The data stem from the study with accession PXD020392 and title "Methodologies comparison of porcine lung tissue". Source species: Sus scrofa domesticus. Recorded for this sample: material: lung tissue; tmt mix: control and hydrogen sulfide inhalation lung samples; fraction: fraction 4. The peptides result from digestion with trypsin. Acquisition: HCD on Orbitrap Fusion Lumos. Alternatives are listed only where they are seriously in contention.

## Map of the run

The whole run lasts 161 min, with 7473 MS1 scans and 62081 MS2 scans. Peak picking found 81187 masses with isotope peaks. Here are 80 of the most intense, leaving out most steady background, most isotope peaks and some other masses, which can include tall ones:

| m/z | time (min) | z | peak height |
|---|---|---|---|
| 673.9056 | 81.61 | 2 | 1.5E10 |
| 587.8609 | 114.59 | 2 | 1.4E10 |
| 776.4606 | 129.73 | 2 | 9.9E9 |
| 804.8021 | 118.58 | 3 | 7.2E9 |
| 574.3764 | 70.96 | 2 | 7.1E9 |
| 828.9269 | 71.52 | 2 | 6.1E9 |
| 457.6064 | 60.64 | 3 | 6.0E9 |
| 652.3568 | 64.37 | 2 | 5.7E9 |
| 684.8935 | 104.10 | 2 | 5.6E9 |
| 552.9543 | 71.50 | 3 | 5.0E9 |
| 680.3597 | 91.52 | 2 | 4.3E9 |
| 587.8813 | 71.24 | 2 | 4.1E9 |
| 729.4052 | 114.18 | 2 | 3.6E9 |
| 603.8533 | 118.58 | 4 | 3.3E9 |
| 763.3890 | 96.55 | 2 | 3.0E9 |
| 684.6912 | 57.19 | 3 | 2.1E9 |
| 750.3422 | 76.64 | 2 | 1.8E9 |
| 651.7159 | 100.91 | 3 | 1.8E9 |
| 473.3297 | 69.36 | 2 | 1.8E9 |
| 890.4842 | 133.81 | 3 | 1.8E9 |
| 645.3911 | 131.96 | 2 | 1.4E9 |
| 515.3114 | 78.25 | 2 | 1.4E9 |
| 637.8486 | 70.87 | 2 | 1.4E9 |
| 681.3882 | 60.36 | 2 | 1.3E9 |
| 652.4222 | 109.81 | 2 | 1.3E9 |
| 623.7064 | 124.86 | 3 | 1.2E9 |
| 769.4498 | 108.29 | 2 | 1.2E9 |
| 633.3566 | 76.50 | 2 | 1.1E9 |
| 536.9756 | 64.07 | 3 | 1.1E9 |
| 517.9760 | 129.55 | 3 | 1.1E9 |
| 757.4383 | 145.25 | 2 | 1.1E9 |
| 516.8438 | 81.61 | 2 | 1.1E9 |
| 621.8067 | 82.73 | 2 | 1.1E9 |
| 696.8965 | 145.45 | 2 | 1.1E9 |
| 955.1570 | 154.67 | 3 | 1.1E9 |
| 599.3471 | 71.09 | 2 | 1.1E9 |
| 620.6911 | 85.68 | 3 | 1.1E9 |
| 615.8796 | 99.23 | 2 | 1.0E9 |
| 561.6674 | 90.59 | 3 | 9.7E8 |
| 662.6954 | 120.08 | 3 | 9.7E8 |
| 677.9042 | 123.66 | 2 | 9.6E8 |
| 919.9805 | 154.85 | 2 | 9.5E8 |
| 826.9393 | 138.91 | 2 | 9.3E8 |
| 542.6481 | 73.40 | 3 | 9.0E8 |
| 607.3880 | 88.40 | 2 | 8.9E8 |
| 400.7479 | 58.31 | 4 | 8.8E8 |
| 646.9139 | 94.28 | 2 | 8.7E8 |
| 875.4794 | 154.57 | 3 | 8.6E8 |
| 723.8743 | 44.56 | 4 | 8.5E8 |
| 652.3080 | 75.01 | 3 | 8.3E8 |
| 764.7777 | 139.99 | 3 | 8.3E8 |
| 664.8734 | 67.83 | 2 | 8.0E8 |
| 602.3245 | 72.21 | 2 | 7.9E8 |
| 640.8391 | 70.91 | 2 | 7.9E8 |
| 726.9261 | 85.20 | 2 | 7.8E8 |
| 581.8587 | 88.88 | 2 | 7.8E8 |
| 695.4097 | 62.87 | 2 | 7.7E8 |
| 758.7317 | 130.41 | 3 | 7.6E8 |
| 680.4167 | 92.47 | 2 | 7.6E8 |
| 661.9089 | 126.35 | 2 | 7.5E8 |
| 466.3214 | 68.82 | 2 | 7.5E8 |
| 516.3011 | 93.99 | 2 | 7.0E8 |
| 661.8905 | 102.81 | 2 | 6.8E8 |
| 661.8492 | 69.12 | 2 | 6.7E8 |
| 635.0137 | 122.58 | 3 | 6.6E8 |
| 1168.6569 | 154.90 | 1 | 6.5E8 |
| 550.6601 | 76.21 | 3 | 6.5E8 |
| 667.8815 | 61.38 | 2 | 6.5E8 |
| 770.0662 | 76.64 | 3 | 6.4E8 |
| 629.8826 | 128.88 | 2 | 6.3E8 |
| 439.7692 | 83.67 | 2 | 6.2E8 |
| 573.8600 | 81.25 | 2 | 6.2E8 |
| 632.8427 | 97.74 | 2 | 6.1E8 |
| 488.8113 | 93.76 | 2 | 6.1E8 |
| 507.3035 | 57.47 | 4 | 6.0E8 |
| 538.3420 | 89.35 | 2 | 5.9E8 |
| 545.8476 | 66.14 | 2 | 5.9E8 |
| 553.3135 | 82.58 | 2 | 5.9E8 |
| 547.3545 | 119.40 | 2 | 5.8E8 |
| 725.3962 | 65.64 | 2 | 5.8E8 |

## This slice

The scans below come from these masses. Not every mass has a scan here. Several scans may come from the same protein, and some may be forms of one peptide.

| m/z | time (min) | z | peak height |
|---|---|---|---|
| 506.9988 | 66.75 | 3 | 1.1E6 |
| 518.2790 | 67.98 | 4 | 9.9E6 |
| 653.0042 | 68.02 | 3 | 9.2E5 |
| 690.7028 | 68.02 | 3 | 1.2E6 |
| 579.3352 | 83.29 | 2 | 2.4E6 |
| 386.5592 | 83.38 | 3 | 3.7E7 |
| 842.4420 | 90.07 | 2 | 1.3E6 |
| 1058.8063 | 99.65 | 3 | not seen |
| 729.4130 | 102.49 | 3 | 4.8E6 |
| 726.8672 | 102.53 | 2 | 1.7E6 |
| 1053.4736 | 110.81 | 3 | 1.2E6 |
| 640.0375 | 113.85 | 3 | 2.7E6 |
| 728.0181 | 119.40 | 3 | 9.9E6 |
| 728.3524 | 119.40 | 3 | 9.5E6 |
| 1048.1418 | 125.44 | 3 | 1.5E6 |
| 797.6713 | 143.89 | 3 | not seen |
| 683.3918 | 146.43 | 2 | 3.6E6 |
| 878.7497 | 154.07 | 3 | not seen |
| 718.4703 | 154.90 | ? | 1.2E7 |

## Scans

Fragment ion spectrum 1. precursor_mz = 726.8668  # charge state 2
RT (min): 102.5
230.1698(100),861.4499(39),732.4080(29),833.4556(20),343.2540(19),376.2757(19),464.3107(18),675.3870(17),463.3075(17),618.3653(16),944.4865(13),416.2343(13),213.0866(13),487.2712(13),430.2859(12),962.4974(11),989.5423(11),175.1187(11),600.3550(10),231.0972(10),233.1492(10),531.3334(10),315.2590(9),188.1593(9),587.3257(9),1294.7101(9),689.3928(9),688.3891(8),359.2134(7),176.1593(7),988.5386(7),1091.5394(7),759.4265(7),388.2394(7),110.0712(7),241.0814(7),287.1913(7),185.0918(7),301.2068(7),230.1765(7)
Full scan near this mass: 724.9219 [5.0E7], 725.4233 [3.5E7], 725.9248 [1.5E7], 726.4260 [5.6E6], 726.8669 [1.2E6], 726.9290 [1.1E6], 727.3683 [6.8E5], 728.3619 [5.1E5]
What it could be:
* [TMT6plex]-ISTSGGETEETL - 0.99
Protein: Periostin (POSTN, A0A8D1DPX1)
Assignments:
230.1698(100) tag ion,861.4499(39) b7,732.4080(29) b6,833.4556(20) a7,343.2540(19) b1,376.2757(19) unassigned,464.3107(18) unassigned,675.3870(17) b5,463.3075(17) unassigned,618.3653(16) b4,944.4865(13) b8-H2O,416.2343(13) unassigned,213.0866(13) unassigned,487.2712(13) unassigned,430.2859(12) b2,962.4974(11) b8,989.5423(11) unassigned,175.1187(11) unassigned,600.3550(10) b4-H2O,231.0972(10) unassigned,233.1492(10) y2,531.3334(10) b3,315.2590(9) a1,188.1593(9) unassigned,587.3257(9) unassigned,1294.7101(9) unassigned,689.3928(9) unassigned,688.3891(8) unassigned,359.2134(7) unassigned,176.1593(7) unassigned,988.5386(7) unassigned,1091.5394(7) b9,759.4265(7) unassigned,388.2394(7) unassigned,110.0712(7) unassigned,241.0814(7) unassigned,287.1913(7) unassigned,185.0918(7) unassigned,301.2068(7) unassigned,230.1765(7) unassigned

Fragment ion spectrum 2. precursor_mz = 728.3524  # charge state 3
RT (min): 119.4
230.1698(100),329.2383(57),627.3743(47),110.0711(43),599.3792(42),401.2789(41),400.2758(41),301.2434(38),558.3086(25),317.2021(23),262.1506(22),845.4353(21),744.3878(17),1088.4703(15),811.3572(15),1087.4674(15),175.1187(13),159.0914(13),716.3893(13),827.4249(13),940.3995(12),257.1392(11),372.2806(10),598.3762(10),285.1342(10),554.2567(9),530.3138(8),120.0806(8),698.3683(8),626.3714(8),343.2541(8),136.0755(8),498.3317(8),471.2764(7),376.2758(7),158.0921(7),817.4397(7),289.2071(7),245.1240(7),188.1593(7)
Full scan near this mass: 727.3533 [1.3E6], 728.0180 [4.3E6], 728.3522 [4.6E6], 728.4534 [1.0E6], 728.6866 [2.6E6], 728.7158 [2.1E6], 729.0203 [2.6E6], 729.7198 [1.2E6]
What it could be:
* [TMT6plex]-SPGSWTIHFEGAEYESR at M+1 - 0.99
Protein: Afadin (AFDN, A0A286ZM64)
Assignments:
230.1698(100) tag ion,329.2383(57) unassigned,627.3743(47) unassigned,110.0711(43) immonium H,599.3792(42) unassigned,401.2789(41) unassigned,400.2758(41) unassigned,301.2434(38) unassigned,558.3086(25) b4,317.2021(23) b1,262.1506(22) y2,845.4353(21) b6,744.3878(17) b5,1088.4703(15) y9 M+1,811.3572(15) y7,1087.4674(15) y9,175.1187(13) y1,159.0914(13) immonium W,716.3893(13) a5,827.4249(13) b6-H2O,940.3995(12) y8,257.1392(11) unassigned,372.2806(10) unassigned,598.3762(10) unassigned,285.1342(10) unassigned,554.2567(9) y4,530.3138(8) a4,120.0806(8) immonium F,698.3683(8) unassigned,626.3714(8) unassigned,343.2541(8) unassigned,136.0755(8) immonium Y,498.3317(8) unassigned,471.2764(7) b3,376.2758(7) unassigned,158.0921(7) y1-NH3,817.4397(7) a6,289.2071(7) a1,245.1240(7) y2-NH3,188.1593(7) unassigned

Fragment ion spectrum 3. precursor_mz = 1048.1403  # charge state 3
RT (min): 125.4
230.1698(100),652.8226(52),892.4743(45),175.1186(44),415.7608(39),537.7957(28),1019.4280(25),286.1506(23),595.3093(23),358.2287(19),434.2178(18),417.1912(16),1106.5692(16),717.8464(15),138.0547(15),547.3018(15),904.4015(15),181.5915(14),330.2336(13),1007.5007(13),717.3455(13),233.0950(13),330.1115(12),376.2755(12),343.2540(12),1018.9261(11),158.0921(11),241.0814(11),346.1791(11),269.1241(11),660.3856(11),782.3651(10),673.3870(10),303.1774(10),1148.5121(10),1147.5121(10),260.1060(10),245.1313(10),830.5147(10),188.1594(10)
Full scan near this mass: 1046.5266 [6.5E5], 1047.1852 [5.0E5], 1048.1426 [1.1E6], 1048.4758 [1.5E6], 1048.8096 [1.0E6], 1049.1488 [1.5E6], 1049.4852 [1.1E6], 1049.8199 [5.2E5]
What it could be:
* [TMT6plex]-QK[TMT6plex]DEDDDEEEDDDVDTMLIMQR - 0.99
Protein: Afadin (AFDN, A0A286ZM64)
Assignments:
230.1698(100) tag ion,652.8226(52) b7²⁺,892.4743(45) y7,175.1186(44) y1,415.7608(39) b3²⁺,537.7957(28) b5²⁺,1019.4280(25) b13²⁺ M+1,286.1506(23) y2-NH3,595.3093(23) b6²⁺,358.2287(19) b1,434.2178(18) y3,417.1912(16) y3-NH3,1106.5692(16) y9,717.8464(15) b8²⁺ M+1,138.0547(15) unassigned,547.3018(15) y4,904.4015(15) unassigned,181.5915(14) unassigned,330.2336(13) a1,1007.5007(13) y8,717.3455(13) b8²⁺,233.0950(13) internal TM,330.1115(12) unassigned,376.2755(12) unassigned,343.2540(12) unassigned,1018.9261(11) b13²⁺,158.0921(11) y1-NH3,241.0814(11) unassigned,346.1791(11) internal TML,269.1241(11) unassigned,660.3856(11) y5,782.3651(10) unassigned,673.3870(10) unassigned,303.1774(10) y2,1148.5121(10) unassigned,1147.5121(10) unassigned,260.1060(10) internal MQ,245.1313(10) internal ML,830.5147(10) b3,188.1594(10) unassigned

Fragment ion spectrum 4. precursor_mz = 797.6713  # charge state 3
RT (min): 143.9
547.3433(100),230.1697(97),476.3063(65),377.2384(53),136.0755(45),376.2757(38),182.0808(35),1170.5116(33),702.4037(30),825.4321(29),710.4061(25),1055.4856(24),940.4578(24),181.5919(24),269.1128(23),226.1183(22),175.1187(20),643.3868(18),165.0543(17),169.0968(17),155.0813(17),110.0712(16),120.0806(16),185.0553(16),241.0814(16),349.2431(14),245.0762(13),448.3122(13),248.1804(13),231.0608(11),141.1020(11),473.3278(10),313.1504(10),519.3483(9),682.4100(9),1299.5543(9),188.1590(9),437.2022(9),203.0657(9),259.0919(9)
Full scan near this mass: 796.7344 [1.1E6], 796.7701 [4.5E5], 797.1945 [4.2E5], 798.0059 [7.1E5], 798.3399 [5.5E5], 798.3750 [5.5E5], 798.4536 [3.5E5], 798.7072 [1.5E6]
What it could be:
* [TMT6plex]-FVAYDDDDEEEDGPAGPASY - 0.99
Protein: Afadin (AFDN, A0A286ZM64)
Assignments:
547.3433(100) b3,230.1697(97) tag ion,476.3063(65) b2,377.2384(53) b1,136.0755(45) immonium Y,376.2757(38) unassigned,182.0808(35) y1,1170.5116(33) b8,702.4037(30) unassigned,825.4321(29) b5,710.4061(25) b4,1055.4856(24) b7,940.4578(24) b6,181.5919(24) unassigned,269.1128(23) y2,226.1183(22) internal GPA,175.1187(20) unassigned,643.3868(18) unassigned,165.0543(17) unassigned,169.0968(17) internal PA,155.0813(17) internal GP,110.0712(16) unassigned,120.0806(16) immonium F,185.0553(16) unassigned,241.0814(16) internal EE-H2O,349.2431(14) a1,245.0762(13) internal DE,448.3122(13) a2,248.1804(13) unassigned,231.0608(11) internal DD,141.1020(11) internal PA-CO,473.3278(10) unassigned,313.1504(10) internal GPAS,519.3483(9) a3,682.4100(9) a4,1299.5543(9) b9,188.1590(9) unassigned,437.2022(9) y4,203.0657(9) internal DD-CO,259.0919(9) internal EE

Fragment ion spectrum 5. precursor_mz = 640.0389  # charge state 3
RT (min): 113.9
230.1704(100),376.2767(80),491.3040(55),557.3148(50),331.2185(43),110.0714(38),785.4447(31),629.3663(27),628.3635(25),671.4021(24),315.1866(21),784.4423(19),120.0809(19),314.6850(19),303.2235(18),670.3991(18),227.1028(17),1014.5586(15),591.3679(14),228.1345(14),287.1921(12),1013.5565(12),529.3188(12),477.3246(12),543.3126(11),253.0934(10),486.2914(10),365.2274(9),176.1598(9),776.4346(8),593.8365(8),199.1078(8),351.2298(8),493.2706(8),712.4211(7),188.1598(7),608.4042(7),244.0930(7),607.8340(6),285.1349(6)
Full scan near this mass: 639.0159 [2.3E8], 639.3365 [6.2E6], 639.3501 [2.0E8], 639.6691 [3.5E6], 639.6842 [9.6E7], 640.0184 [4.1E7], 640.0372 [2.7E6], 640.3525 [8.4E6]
What it could be:
* [TMT6plex]-RLTELENELNTK[TMT6plex] - 0.99
Protein: Afadin (AFDN, A0A286ZM64)
Assignments:
230.1704(100) tag ion,376.2767(80) y1,491.3040(55) unassigned,557.3148(50) unassigned,331.2185(43) unassigned,110.0714(38) unassigned,785.4447(31) unassigned,629.3663(27) unassigned,628.3635(25) unassigned,671.4021(24) unassigned,315.1866(21) unassigned,784.4423(19) unassigned,120.0809(19) unassigned,314.6850(19) unassigned,303.2235(18) unassigned,670.3991(18) unassigned,227.1028(17) unassigned,1014.5586(15) unassigned,591.3679(14) y3,228.1345(14) unassigned,287.1921(12) unassigned,1013.5565(12) unassigned,529.3188(12) unassigned,477.3246(12) y2,543.3126(11) b7²⁺,253.0934(10) unassigned,486.2914(10) b6²⁺,365.2274(9) b4²⁺,176.1598(9) unassigned,776.4346(8) unassigned,593.8365(8) unassigned,199.1078(8) unassigned,351.2298(8) unassigned,493.2706(8) unassigned,712.4211(7) b4-NH3,188.1598(7) unassigned,608.4042(7) unassigned,244.0930(7) unassigned,607.8340(6) b8²⁺,285.1349(6) unassigned
Likely interfering peptide: [TMT6plex]-TPELNLDQFHDK[TMT6plex] (3+, m/z 639.02): y2 491.3040, b3 557.3148, y3 628.3635, b4 670.3991, b5 784.4423

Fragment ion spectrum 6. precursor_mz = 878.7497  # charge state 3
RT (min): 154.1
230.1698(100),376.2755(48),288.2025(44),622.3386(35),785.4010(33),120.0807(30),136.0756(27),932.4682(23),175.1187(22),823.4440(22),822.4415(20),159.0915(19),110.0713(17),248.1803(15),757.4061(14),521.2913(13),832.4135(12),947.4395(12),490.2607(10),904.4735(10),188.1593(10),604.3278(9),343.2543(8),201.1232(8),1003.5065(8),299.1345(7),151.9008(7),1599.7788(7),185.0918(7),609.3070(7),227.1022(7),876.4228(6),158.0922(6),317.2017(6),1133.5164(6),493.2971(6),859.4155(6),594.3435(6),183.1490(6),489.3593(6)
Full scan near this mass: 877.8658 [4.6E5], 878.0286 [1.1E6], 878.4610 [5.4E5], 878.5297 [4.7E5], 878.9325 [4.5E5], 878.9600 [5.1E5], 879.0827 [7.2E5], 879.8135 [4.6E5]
What it could be:
* [TMT6plex]-GSFTYFAPSNEAWDNLDSDIR - 0.98
Protein: Periostin (POSTN, A0A8D1DPX1)
Assignments:
230.1698(100) tag ion,376.2755(48) unassigned,288.2025(44) y2,622.3386(35) b4,785.4010(33) b5,120.0807(30) immonium F,136.0756(27) immonium Y,932.4682(23) b6,175.1187(22) y1,823.4440(22) unassigned,822.4415(20) unassigned,159.0915(19) immonium W,110.0713(17) unassigned,248.1803(15) unassigned,757.4061(14) a5,521.2913(13) b3,832.4135(12) y7,947.4395(12) y8,490.2607(10) y4,904.4735(10) a6,188.1593(10) unassigned,604.3278(9) b4-H2O,343.2543(8) unassigned,201.1232(8) unassigned,1003.5065(8) b7,299.1345(7) internal PSN,151.9008(7) unassigned,1599.7788(7) unassigned,185.0918(7) internal PS,609.3070(7) unassigned,227.1022(7) unassigned,876.4228(6) unassigned,158.0922(6) y1-NH3,317.2017(6) unassigned,1133.5164(6) y9,493.2971(6) a3,859.4155(6) unassigned,594.3435(6) a4,183.1490(6) unassigned,489.3593(6) unassigned

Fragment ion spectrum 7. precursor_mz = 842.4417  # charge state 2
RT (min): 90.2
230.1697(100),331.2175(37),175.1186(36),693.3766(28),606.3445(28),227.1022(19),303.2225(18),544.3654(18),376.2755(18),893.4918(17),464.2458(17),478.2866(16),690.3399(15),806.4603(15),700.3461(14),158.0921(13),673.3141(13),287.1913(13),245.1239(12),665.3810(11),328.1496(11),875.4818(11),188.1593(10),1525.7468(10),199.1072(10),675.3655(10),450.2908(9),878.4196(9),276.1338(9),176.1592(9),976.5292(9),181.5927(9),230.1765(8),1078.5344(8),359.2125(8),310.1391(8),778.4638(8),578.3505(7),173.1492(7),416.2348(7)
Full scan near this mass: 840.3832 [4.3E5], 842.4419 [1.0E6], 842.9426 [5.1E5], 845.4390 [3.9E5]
What it could be:
* [TMT6plex]-TFQSLSTPETTSR - 0.99
Protein: Cilia- and flagella-associated protein 300 (CFAP300, F1SV73)
Assignments:
230.1697(100) tag ion,331.2175(37) b1,175.1186(36) y1,693.3766(28) b4,606.3445(28) b3,227.1022(19) internal PE,303.2225(18) a1,544.3654(18) unassigned,376.2755(18) unassigned,893.4918(17) b6,464.2458(17) y4,478.2866(16) b2,690.3399(15) y6,806.4603(15) b5,700.3461(14) unassigned,158.0921(13) y1-NH3,673.3141(13) y6-NH3,287.1913(13) unassigned,245.1239(12) y2-NH3,665.3810(11) a4,328.1496(11) internal TPE,875.4818(11) b6-H2O,188.1593(10) unassigned,1525.7468(10) unassigned,199.1072(10) internal TP,675.3655(10) b4-H2O,450.2908(9) a2,878.4196(9) y8,276.1338(9) internal FQ,176.1592(9) unassigned,976.5292(9) b7-H2O,181.5927(9) unassigned,230.1765(8) unassigned,1078.5344(8) y10,359.2125(8) unassigned,310.1391(8) internal TPE-H2O,778.4638(8) a5,578.3505(7) a3,173.1492(7) unassigned,416.2348(7) unassigned

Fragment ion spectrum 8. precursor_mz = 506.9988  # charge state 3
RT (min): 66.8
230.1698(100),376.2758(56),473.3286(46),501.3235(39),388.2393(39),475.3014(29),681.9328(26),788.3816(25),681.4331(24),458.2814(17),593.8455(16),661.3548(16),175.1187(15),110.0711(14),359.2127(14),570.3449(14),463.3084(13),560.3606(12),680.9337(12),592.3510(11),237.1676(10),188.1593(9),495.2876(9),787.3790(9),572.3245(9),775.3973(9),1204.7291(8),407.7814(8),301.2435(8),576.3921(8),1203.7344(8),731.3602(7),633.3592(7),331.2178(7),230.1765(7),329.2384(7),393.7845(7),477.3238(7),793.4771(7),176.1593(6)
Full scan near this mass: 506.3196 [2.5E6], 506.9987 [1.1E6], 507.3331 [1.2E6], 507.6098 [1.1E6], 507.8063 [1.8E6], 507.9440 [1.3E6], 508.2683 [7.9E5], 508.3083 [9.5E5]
What it could be:
* [TMT6plex]-VK[TMT6plex]QIESK[TMT6plex] - 0.99
Protein: Thioredoxin (TXN, P82460)
Assignments:
230.1698(100) tag ion,376.2758(56) y1,473.3286(46) unassigned,501.3235(39) prec-NH3³⁺,388.2393(39) unassigned,475.3014(29) unassigned,681.9328(26) unassigned,788.3816(25) unassigned,681.4331(24) unassigned,458.2814(17) unassigned,593.8455(16) unassigned,661.3548(16) unassigned,175.1187(15) unassigned,110.0711(14) unassigned,359.2127(14) unassigned,570.3449(14) unassigned,463.3084(13) y2,560.3606(12) unassigned,680.9337(12) unassigned,592.3510(11) y3,237.1676(10) unassigned,188.1593(9) unassigned,495.2876(9) unassigned,787.3790(9) unassigned,572.3245(9) unassigned,775.3973(9) unassigned,1204.7291(8) unassigned,407.7814(8) b3²⁺,301.2435(8) a1,576.3921(8) unassigned,1203.7344(8) unassigned,731.3602(7) unassigned,633.3592(7) unassigned,331.2178(7) unassigned,230.1765(7) unassigned,329.2384(7) b1,393.7845(7) unassigned,477.3238(7) unassigned,793.4771(7) unassigned,176.1593(6) unassigned

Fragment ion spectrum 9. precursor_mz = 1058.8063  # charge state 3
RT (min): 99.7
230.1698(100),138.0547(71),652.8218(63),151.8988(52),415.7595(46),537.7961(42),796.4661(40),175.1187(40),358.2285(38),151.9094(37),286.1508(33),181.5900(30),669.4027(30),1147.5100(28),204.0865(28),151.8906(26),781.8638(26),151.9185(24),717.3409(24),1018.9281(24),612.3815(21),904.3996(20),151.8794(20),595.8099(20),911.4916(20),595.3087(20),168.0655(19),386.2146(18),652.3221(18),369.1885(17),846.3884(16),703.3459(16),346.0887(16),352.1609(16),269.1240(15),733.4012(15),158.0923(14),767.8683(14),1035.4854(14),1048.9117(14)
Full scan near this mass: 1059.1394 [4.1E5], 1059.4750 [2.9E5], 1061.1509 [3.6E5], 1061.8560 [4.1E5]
Relative to scan 3, this peptide measures about 32.00 Da heavier. Shared peaks include that scan's b1, b3²⁺, b5²⁺, b6²⁺, b7²⁺, b8²⁺, b13²⁺ and y1.
What it could be:
* [TMT6plex]-QK[TMT6plex]DEDDDEEEDDDVDTM[Oxidation]LIM[Oxidation]QR - 0.90
Protein: Afadin (AFDN, A0A286ZM64)
Assignments:
230.1698(100) tag ion,138.0547(71) unassigned,652.8218(63) b7²⁺,151.8988(52) unassigned,415.7595(46) b3²⁺,537.7961(42) b5²⁺,796.4661(40) unassigned,175.1187(40) y1,358.2285(38) b1,151.9094(37) unassigned,286.1508(33) y2-NH3,181.5900(30) unassigned,669.4027(30) unassigned,1147.5100(28) unassigned,204.0865(28) unassigned,151.8906(26) unassigned,781.8638(26) b9²⁺,151.9185(24) unassigned,717.3409(24) b8²⁺,1018.9281(24) b13²⁺,612.3815(21) y5-CH4SO,904.3996(20) unassigned,151.8794(20) unassigned,595.8099(20) b6²⁺ M+1,911.4916(20) unassigned,595.3087(20) b6²⁺,168.0655(19) unassigned,386.2146(18) y3-CH4SO,652.3221(18) unassigned,369.1885(17) unassigned,846.3884(16) b10²⁺,703.3459(16) unassigned,346.0887(16) internal DDD,352.1609(16) unassigned,269.1240(15) unassigned,733.4012(15) unassigned,158.0923(14) y1-NH3,767.8683(14) unassigned,1035.4854(14) unassigned,1048.9117(14) unassigned

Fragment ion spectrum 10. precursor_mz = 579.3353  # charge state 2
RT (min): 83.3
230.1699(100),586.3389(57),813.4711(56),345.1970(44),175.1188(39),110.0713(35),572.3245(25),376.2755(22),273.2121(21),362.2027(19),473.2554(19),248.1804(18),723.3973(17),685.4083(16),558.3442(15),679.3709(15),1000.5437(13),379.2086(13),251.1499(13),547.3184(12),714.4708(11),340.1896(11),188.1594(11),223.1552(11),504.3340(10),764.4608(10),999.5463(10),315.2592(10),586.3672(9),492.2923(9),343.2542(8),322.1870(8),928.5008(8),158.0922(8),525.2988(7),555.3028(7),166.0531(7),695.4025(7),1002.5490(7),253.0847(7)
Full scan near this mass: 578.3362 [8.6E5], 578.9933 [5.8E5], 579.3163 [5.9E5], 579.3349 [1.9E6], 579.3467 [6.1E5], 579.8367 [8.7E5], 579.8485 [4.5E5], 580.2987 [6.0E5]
What it could be:
* [TMT6plex]-N[Deamidated]GAIHIFR - 0.99
Protein: Periostin (POSTN, A0A8D1DPX1)
Assignments:
230.1699(100) tag ion,586.3389(57) b4,813.4711(56) y7,345.1970(44) b1,175.1188(39) y1,110.0713(35) immonium H,572.3245(25) y4,376.2755(22) unassigned,273.2121(21) unassigned,362.2027(19) b5²⁺,473.2554(19) b3,248.1804(18) unassigned,723.3973(17) b5,685.4083(16) y5,558.3442(15) a4,679.3709(15) unassigned,1000.5437(13) unassigned,379.2086(13) internal GAIH,251.1499(13) internal IH,547.3184(12) unassigned,714.4708(11) unassigned,340.1896(11) unassigned,188.1594(11) unassigned,223.1552(11) internal IH-CO,504.3340(10) unassigned,764.4608(10) unassigned,999.5463(10) unassigned,315.2592(10) unassigned,586.3672(9) unassigned,492.2923(9) unassigned,343.2542(8) unassigned,322.1870(8) y2,928.5008(8) unassigned,158.0922(8) y1-NH3,525.2988(7) unassigned,555.3028(7) y4-NH3,166.0531(7) unassigned,695.4025(7) a5,1002.5490(7) unassigned,253.0847(7) unassigned

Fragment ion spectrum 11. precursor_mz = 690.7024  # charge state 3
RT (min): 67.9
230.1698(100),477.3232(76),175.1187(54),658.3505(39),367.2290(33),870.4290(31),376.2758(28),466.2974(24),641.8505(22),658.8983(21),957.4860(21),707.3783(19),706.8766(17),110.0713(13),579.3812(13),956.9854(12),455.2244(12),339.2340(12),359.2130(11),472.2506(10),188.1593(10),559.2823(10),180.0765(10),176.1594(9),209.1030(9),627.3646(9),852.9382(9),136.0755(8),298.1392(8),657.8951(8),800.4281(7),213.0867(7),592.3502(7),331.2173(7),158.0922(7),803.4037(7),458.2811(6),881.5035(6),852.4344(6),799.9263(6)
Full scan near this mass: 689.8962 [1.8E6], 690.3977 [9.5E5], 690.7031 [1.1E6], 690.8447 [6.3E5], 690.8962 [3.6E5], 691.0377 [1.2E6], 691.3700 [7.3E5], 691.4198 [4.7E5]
What it could be:
* [TMT6plex]-HVLSSQYRPDVSPAER - 0.99
Protein: Afadin (AFDN, A0A286ZM64)
Assignments:
230.1698(100) tag ion,477.3232(76) unassigned,175.1187(54) y1,658.3505(39) y6,367.2290(33) b1,870.4290(31) y8,376.2758(28) unassigned,466.2974(24) b2,641.8505(22) unassigned,658.8983(21) unassigned,957.4860(21) unassigned,707.3783(19) b10²⁺ M+1,706.8766(17) b10²⁺,110.0713(13) immonium H,579.3812(13) b3,956.9854(12) unassigned,455.2244(12) y4-NH3,339.2340(12) a1,359.2130(11) unassigned,472.2506(10) y4,188.1593(10) unassigned,559.2823(10) y5,180.0765(10) unassigned,176.1594(9) unassigned,209.1030(9) unassigned,627.3646(9) unassigned,852.9382(9) y15²⁺ M+1,136.0755(8) immonium Y,298.1392(8) internal PAE,657.8951(8) unassigned,800.4281(7) b12²⁺ M+1,213.0867(7) internal PD,592.3502(7) unassigned,331.2173(7) unassigned,158.0922(7) y1-NH3,803.4037(7) unassigned,458.2811(6) unassigned,881.5035(6) b6,852.4344(6) y15²⁺,799.9263(6) b12²⁺

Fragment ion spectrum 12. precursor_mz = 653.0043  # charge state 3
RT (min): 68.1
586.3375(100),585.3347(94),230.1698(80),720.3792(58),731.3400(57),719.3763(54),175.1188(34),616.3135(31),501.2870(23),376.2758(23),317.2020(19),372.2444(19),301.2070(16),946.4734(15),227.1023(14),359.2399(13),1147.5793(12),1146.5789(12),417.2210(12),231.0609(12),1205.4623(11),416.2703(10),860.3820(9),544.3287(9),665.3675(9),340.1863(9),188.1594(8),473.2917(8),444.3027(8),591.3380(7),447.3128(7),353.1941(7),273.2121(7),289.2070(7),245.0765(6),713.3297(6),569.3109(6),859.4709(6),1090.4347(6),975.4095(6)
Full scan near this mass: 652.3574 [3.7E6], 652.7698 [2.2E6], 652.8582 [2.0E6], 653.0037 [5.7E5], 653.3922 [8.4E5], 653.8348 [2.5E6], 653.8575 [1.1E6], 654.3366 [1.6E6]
What it could be:
* [TMT6plex]-LTM[Oxidation]NQASTEASSDK[TMT6plex] - 0.90
Protein: Peptidyl arginine deiminase 2 (PADI2, A0A8D1HDQ3)
Assignments:
586.3375(100) unassigned,585.3347(94) unassigned,230.1698(80) tag ion,720.3792(58) unassigned,731.3400(57) unassigned,719.3763(54) y5-NH3,175.1188(34) unassigned,616.3135(31) unassigned,501.2870(23) unassigned,376.2758(23) y1,317.2020(19) unassigned,372.2444(19) unassigned,301.2070(16) unassigned,946.4734(15) unassigned,227.1023(14) unassigned,359.2399(13) unassigned,1147.5793(12) unassigned,1146.5789(12) unassigned,417.2210(12) unassigned,231.0609(12) unassigned,1205.4623(11) unassigned,416.2703(10) unassigned,860.3820(9) unassigned,544.3287(9) unassigned,665.3675(9) y4,340.1863(9) unassigned,188.1594(8) unassigned,473.2917(8) y2-H2O,444.3027(8) b2,591.3380(7) b3,447.3128(7) unassigned,353.1941(7) unassigned,273.2121(7) unassigned,289.2070(7) unassigned,245.0765(6) unassigned,713.3297(6) unassigned,569.3109(6) unassigned,859.4709(6) unassigned,1090.4347(6) unassigned,975.4095(6) unassigned

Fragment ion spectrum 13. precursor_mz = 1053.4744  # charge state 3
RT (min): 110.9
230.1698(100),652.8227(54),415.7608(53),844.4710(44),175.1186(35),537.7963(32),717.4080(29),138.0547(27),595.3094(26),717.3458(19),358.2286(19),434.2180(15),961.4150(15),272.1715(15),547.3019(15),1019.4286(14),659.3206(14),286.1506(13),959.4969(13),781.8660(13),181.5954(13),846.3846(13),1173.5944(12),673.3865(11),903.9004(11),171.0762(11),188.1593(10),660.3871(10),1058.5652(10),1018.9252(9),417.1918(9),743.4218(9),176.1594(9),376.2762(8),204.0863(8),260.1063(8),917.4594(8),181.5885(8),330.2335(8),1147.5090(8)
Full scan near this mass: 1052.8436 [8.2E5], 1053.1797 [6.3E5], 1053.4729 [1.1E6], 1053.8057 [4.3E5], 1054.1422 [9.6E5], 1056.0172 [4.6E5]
Against scan 9, this peptide measures about 16.00 Da lighter. Recurring here: scan 9's b5²⁺, b6²⁺, b7²⁺, b8²⁺, b9²⁺, b10²⁺, b13²⁺ and y1.
What it could be:
* [TMT6plex]-QK[TMT6plex]DEDDDEEEDDDVDTM[Oxidation]LIMQR - 0.99
Protein: Afadin (AFDN, A0A286ZM64)
Assignments:
230.1698(100) tag ion,652.8227(54) b7²⁺,415.7608(53) b3²⁺,844.4710(44) y7-CH4SO,175.1186(35) y1,537.7963(32) b5²⁺,717.4080(29) unassigned,138.0547(27) unassigned,595.3094(26) b6²⁺,717.3458(19) b8²⁺,358.2286(19) b1,434.2180(15) y3,961.4150(15) b12²⁺,272.1715(15) unassigned,547.3019(15) y4,1019.4286(14) b13²⁺ M+1,659.3206(14) unassigned,286.1506(13) y2-NH3,959.4969(13) y8-CH4SO,781.8660(13) b9²⁺,181.5954(13) unassigned,846.3846(13) b10²⁺,1173.5944(12) y10-CH4SO,673.3865(11) unassigned,903.9004(11) b11²⁺,171.0762(11) unassigned,188.1593(10) unassigned,660.3871(10) y5,1058.5652(10) y9-CH4SO,1018.9252(9) b13²⁺,417.1918(9) y3-NH3,743.4218(9) y6-CH4SO,176.1594(9) unassigned,376.2762(8) unassigned,204.0863(8) unassigned,260.1063(8) internal MQ,917.4594(8) unassigned,181.5885(8) unassigned,330.2335(8) a1,1147.5090(8) unassigned

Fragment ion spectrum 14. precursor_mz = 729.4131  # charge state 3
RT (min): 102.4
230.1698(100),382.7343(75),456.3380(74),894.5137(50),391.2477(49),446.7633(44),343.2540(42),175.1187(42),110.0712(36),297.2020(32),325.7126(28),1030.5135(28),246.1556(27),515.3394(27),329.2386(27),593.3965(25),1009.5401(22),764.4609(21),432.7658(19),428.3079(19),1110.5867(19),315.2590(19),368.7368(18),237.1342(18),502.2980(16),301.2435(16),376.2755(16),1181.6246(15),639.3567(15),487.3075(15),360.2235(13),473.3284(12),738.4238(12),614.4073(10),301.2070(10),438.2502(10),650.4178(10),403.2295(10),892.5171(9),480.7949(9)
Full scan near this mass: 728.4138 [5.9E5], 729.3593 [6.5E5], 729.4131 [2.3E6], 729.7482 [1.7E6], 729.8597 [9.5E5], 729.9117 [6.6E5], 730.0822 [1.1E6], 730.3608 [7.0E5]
What it could be:
* [TMT6plex]-IIHGNQIATN[Deamidated]GVVHVIDR - 0.99
Protein: Periostin (POSTN, A0A8D1DPX1)
Assignments:
230.1698(100) tag ion,382.7343(75) b5²⁺,456.3380(74) b2,894.5137(50) y8,391.2477(49) unassigned,446.7633(44) b6²⁺,343.2540(42) b1,175.1187(42) y1,110.0712(36) immonium H,297.2020(32) b3²⁺,325.7126(28) b4²⁺,1030.5135(28) unassigned,246.1556(27) unassigned,515.3394(27) unassigned,329.2386(27) unassigned,593.3965(25) b3,1009.5401(22) y9,764.4609(21) b5,432.7658(19) unassigned,428.3079(19) unassigned,1110.5867(19) y10,315.2590(19) a1,368.7368(18) unassigned,237.1342(18) internal VH,502.2980(16) y4,301.2435(16) unassigned,376.2755(16) unassigned,1181.6246(15) y11,639.3567(15) y5,487.3075(15) unassigned,360.2235(13) unassigned,473.3284(12) unassigned,738.4238(12) y6,614.4073(10) unassigned,301.2070(10) unassigned,438.2502(10) b6-NH3²⁺,650.4178(10) b4,403.2295(10) y3,892.5171(9) b6,480.7949(9) unassigned

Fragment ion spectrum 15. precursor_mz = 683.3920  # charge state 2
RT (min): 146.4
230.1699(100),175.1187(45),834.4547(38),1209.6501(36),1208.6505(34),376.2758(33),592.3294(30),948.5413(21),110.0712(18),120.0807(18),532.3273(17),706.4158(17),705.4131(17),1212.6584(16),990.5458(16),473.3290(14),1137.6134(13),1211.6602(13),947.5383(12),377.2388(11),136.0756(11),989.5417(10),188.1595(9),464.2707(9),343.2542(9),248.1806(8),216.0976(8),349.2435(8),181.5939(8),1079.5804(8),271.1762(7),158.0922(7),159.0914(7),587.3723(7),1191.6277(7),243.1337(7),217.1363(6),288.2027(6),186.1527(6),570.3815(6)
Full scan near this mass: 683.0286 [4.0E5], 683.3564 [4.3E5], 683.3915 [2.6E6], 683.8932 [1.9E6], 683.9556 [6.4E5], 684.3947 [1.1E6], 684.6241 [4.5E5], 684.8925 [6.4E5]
What it could be:
* [TMT6plex]-FSQIELMLR - 0.99
Protein: Ankyrin repeat domain 22 (ANKRD22, A0A4X1V4U4)
Assignments:
230.1699(100) tag ion,175.1187(45) y1,834.4547(38) b5,1209.6501(36) unassigned,1208.6505(34) unassigned,376.2758(33) unassigned,592.3294(30) b3,948.5413(21) unassigned,110.0712(18) unassigned,120.0807(18) immonium F,532.3273(17) y4,706.4158(17) unassigned,705.4131(17) b4,1212.6584(16) unassigned,990.5458(16) unassigned,473.3290(14) unassigned,1137.6134(13) unassigned,1211.6602(13) unassigned,947.5383(12) b6,377.2388(11) b1,136.0756(11) unassigned,989.5417(10) y8,188.1595(9) unassigned,464.2707(9) b2,343.2542(9) unassigned,248.1806(8) unassigned,216.0976(8) unassigned,349.2435(8) a1,181.5939(8) unassigned,1079.5804(8) unassigned,271.1762(7) y2-NH3,158.0922(7) y1-NH3,159.0914(7) unassigned,587.3723(7) unassigned,1191.6277(7) unassigned,243.1337(7) unassigned,217.1363(6) unassigned,288.2027(6) y2,186.1527(6) unassigned,570.3815(6) unassigned

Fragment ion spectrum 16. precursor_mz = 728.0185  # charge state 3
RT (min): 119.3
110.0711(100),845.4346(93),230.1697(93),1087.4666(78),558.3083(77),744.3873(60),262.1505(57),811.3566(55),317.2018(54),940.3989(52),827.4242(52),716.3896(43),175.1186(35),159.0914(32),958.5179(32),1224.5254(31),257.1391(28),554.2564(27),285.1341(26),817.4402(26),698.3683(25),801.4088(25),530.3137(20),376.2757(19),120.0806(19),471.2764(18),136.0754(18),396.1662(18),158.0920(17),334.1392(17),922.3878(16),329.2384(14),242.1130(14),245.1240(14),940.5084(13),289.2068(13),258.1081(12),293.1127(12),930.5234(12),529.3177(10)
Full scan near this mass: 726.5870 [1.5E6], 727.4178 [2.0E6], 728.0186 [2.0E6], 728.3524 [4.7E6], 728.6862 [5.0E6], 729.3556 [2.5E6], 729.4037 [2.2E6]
What it could be:
* [TMT6plex]-SPGSWTIHFEGAEYESR - 0.99
Protein: Afadin (AFDN, A0A286ZM64)
Assignments:
110.0711(100) immonium H,845.4346(93) b6,230.1697(93) tag ion,1087.4666(78) y9,558.3083(77) b4,744.3873(60) b5,262.1505(57) y2,811.3566(55) y7,317.2018(54) b1,940.3989(52) y8,827.4242(52) b6-H2O,716.3896(43) a5,175.1186(35) y1,159.0914(32) immonium W,958.5179(32) b7,1224.5254(31) y10,257.1391(28) internal HF-CO,554.2564(27) y4,285.1341(26) internal HF,817.4402(26) a6,698.3683(25) unassigned,801.4088(25) unassigned,530.3137(20) a4,376.2757(19) unassigned,120.0806(19) immonium F,471.2764(18) b3,136.0754(18) immonium Y,396.1662(18) unassigned,158.0920(17) y1-NH3,334.1392(17) internal FEG,922.3878(16) y8-H2O,329.2384(14) unassigned,242.1130(14) internal PGS,245.1240(14) y2-NH3,940.5084(13) b7-H2O,289.2068(13) a1,258.1081(12) internal EGA,293.1127(12) internal EY,930.5234(12) a7,529.3177(10) unassigned

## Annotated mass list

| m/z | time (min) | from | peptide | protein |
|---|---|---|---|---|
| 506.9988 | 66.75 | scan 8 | [TMT6plex]-VK[TMT6plex]QIESK[TMT6plex] | TXN |
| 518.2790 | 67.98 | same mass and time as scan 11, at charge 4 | [TMT6plex]-HVLSSQYRPDVSPAER | AFDN |
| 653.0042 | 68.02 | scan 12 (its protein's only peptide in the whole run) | [TMT6plex]-LTM[Oxidation]NQASTEASSDK[TMT6plex] | PADI2 (rests on one peptide) |
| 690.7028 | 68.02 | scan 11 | [TMT6plex]-HVLSSQYRPDVSPAER | AFDN |
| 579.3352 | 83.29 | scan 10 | [TMT6plex]-N[Deamidated]GAIHIFR | POSTN |
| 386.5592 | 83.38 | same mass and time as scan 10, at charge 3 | [TMT6plex]-N[Deamidated]GAIHIFR | POSTN |
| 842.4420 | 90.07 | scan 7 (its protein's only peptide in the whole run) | [TMT6plex]-TFQSLSTPETTSR | CFAP300 (rests on one peptide) |
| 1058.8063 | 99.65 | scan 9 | [TMT6plex]-QK[TMT6plex]DEDDDEEEDDDVDTM[Oxidation]LIM[Oxidation]QR | AFDN |
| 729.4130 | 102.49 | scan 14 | [TMT6plex]-IIHGNQIATN[Deamidated]GVVHVIDR | POSTN |
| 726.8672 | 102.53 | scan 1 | [TMT6plex]-ISTSGGETEETL | POSTN |
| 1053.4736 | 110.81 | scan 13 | [TMT6plex]-QK[TMT6plex]DEDDDEEEDDDVDTM[Oxidation]LIMQR | AFDN |
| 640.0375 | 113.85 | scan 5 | [TMT6plex]-RLTELENELNTK[TMT6plex] | AFDN |
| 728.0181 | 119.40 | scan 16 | [TMT6plex]-SPGSWTIHFEGAEYESR | AFDN |
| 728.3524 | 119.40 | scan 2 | [TMT6plex]-SPGSWTIHFEGAEYESR at M+1 | AFDN |
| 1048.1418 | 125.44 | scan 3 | [TMT6plex]-QK[TMT6plex]DEDDDEEEDDDVDTMLIMQR | AFDN |
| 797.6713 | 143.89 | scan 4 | [TMT6plex]-FVAYDDDDEEEDGPAGPASY | AFDN |
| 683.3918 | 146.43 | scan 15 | [TMT6plex]-FSQIELMLR | ANKRD22 |
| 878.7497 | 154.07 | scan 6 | [TMT6plex]-GSFTYFAPSNEAWDNLDSDIR | POSTN |
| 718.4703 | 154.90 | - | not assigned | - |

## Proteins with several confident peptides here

- Scans 1, 6, 10 and 14: 4 peptides of Periostin (POSTN, A0A8D1DPX1). These scans cover residues 130-150, 211-228, 482-489 and 765-776 of its 902 residues.
- Scans 2, 3, 4, 5, 9, 11, 13 and 16: 5 peptides of Afadin (AFDN, A0A286ZM64). These scans cover residues 645-660, 981-997, 1563-1584, 1725-1744 and 1804-1815 of its 1815 residues.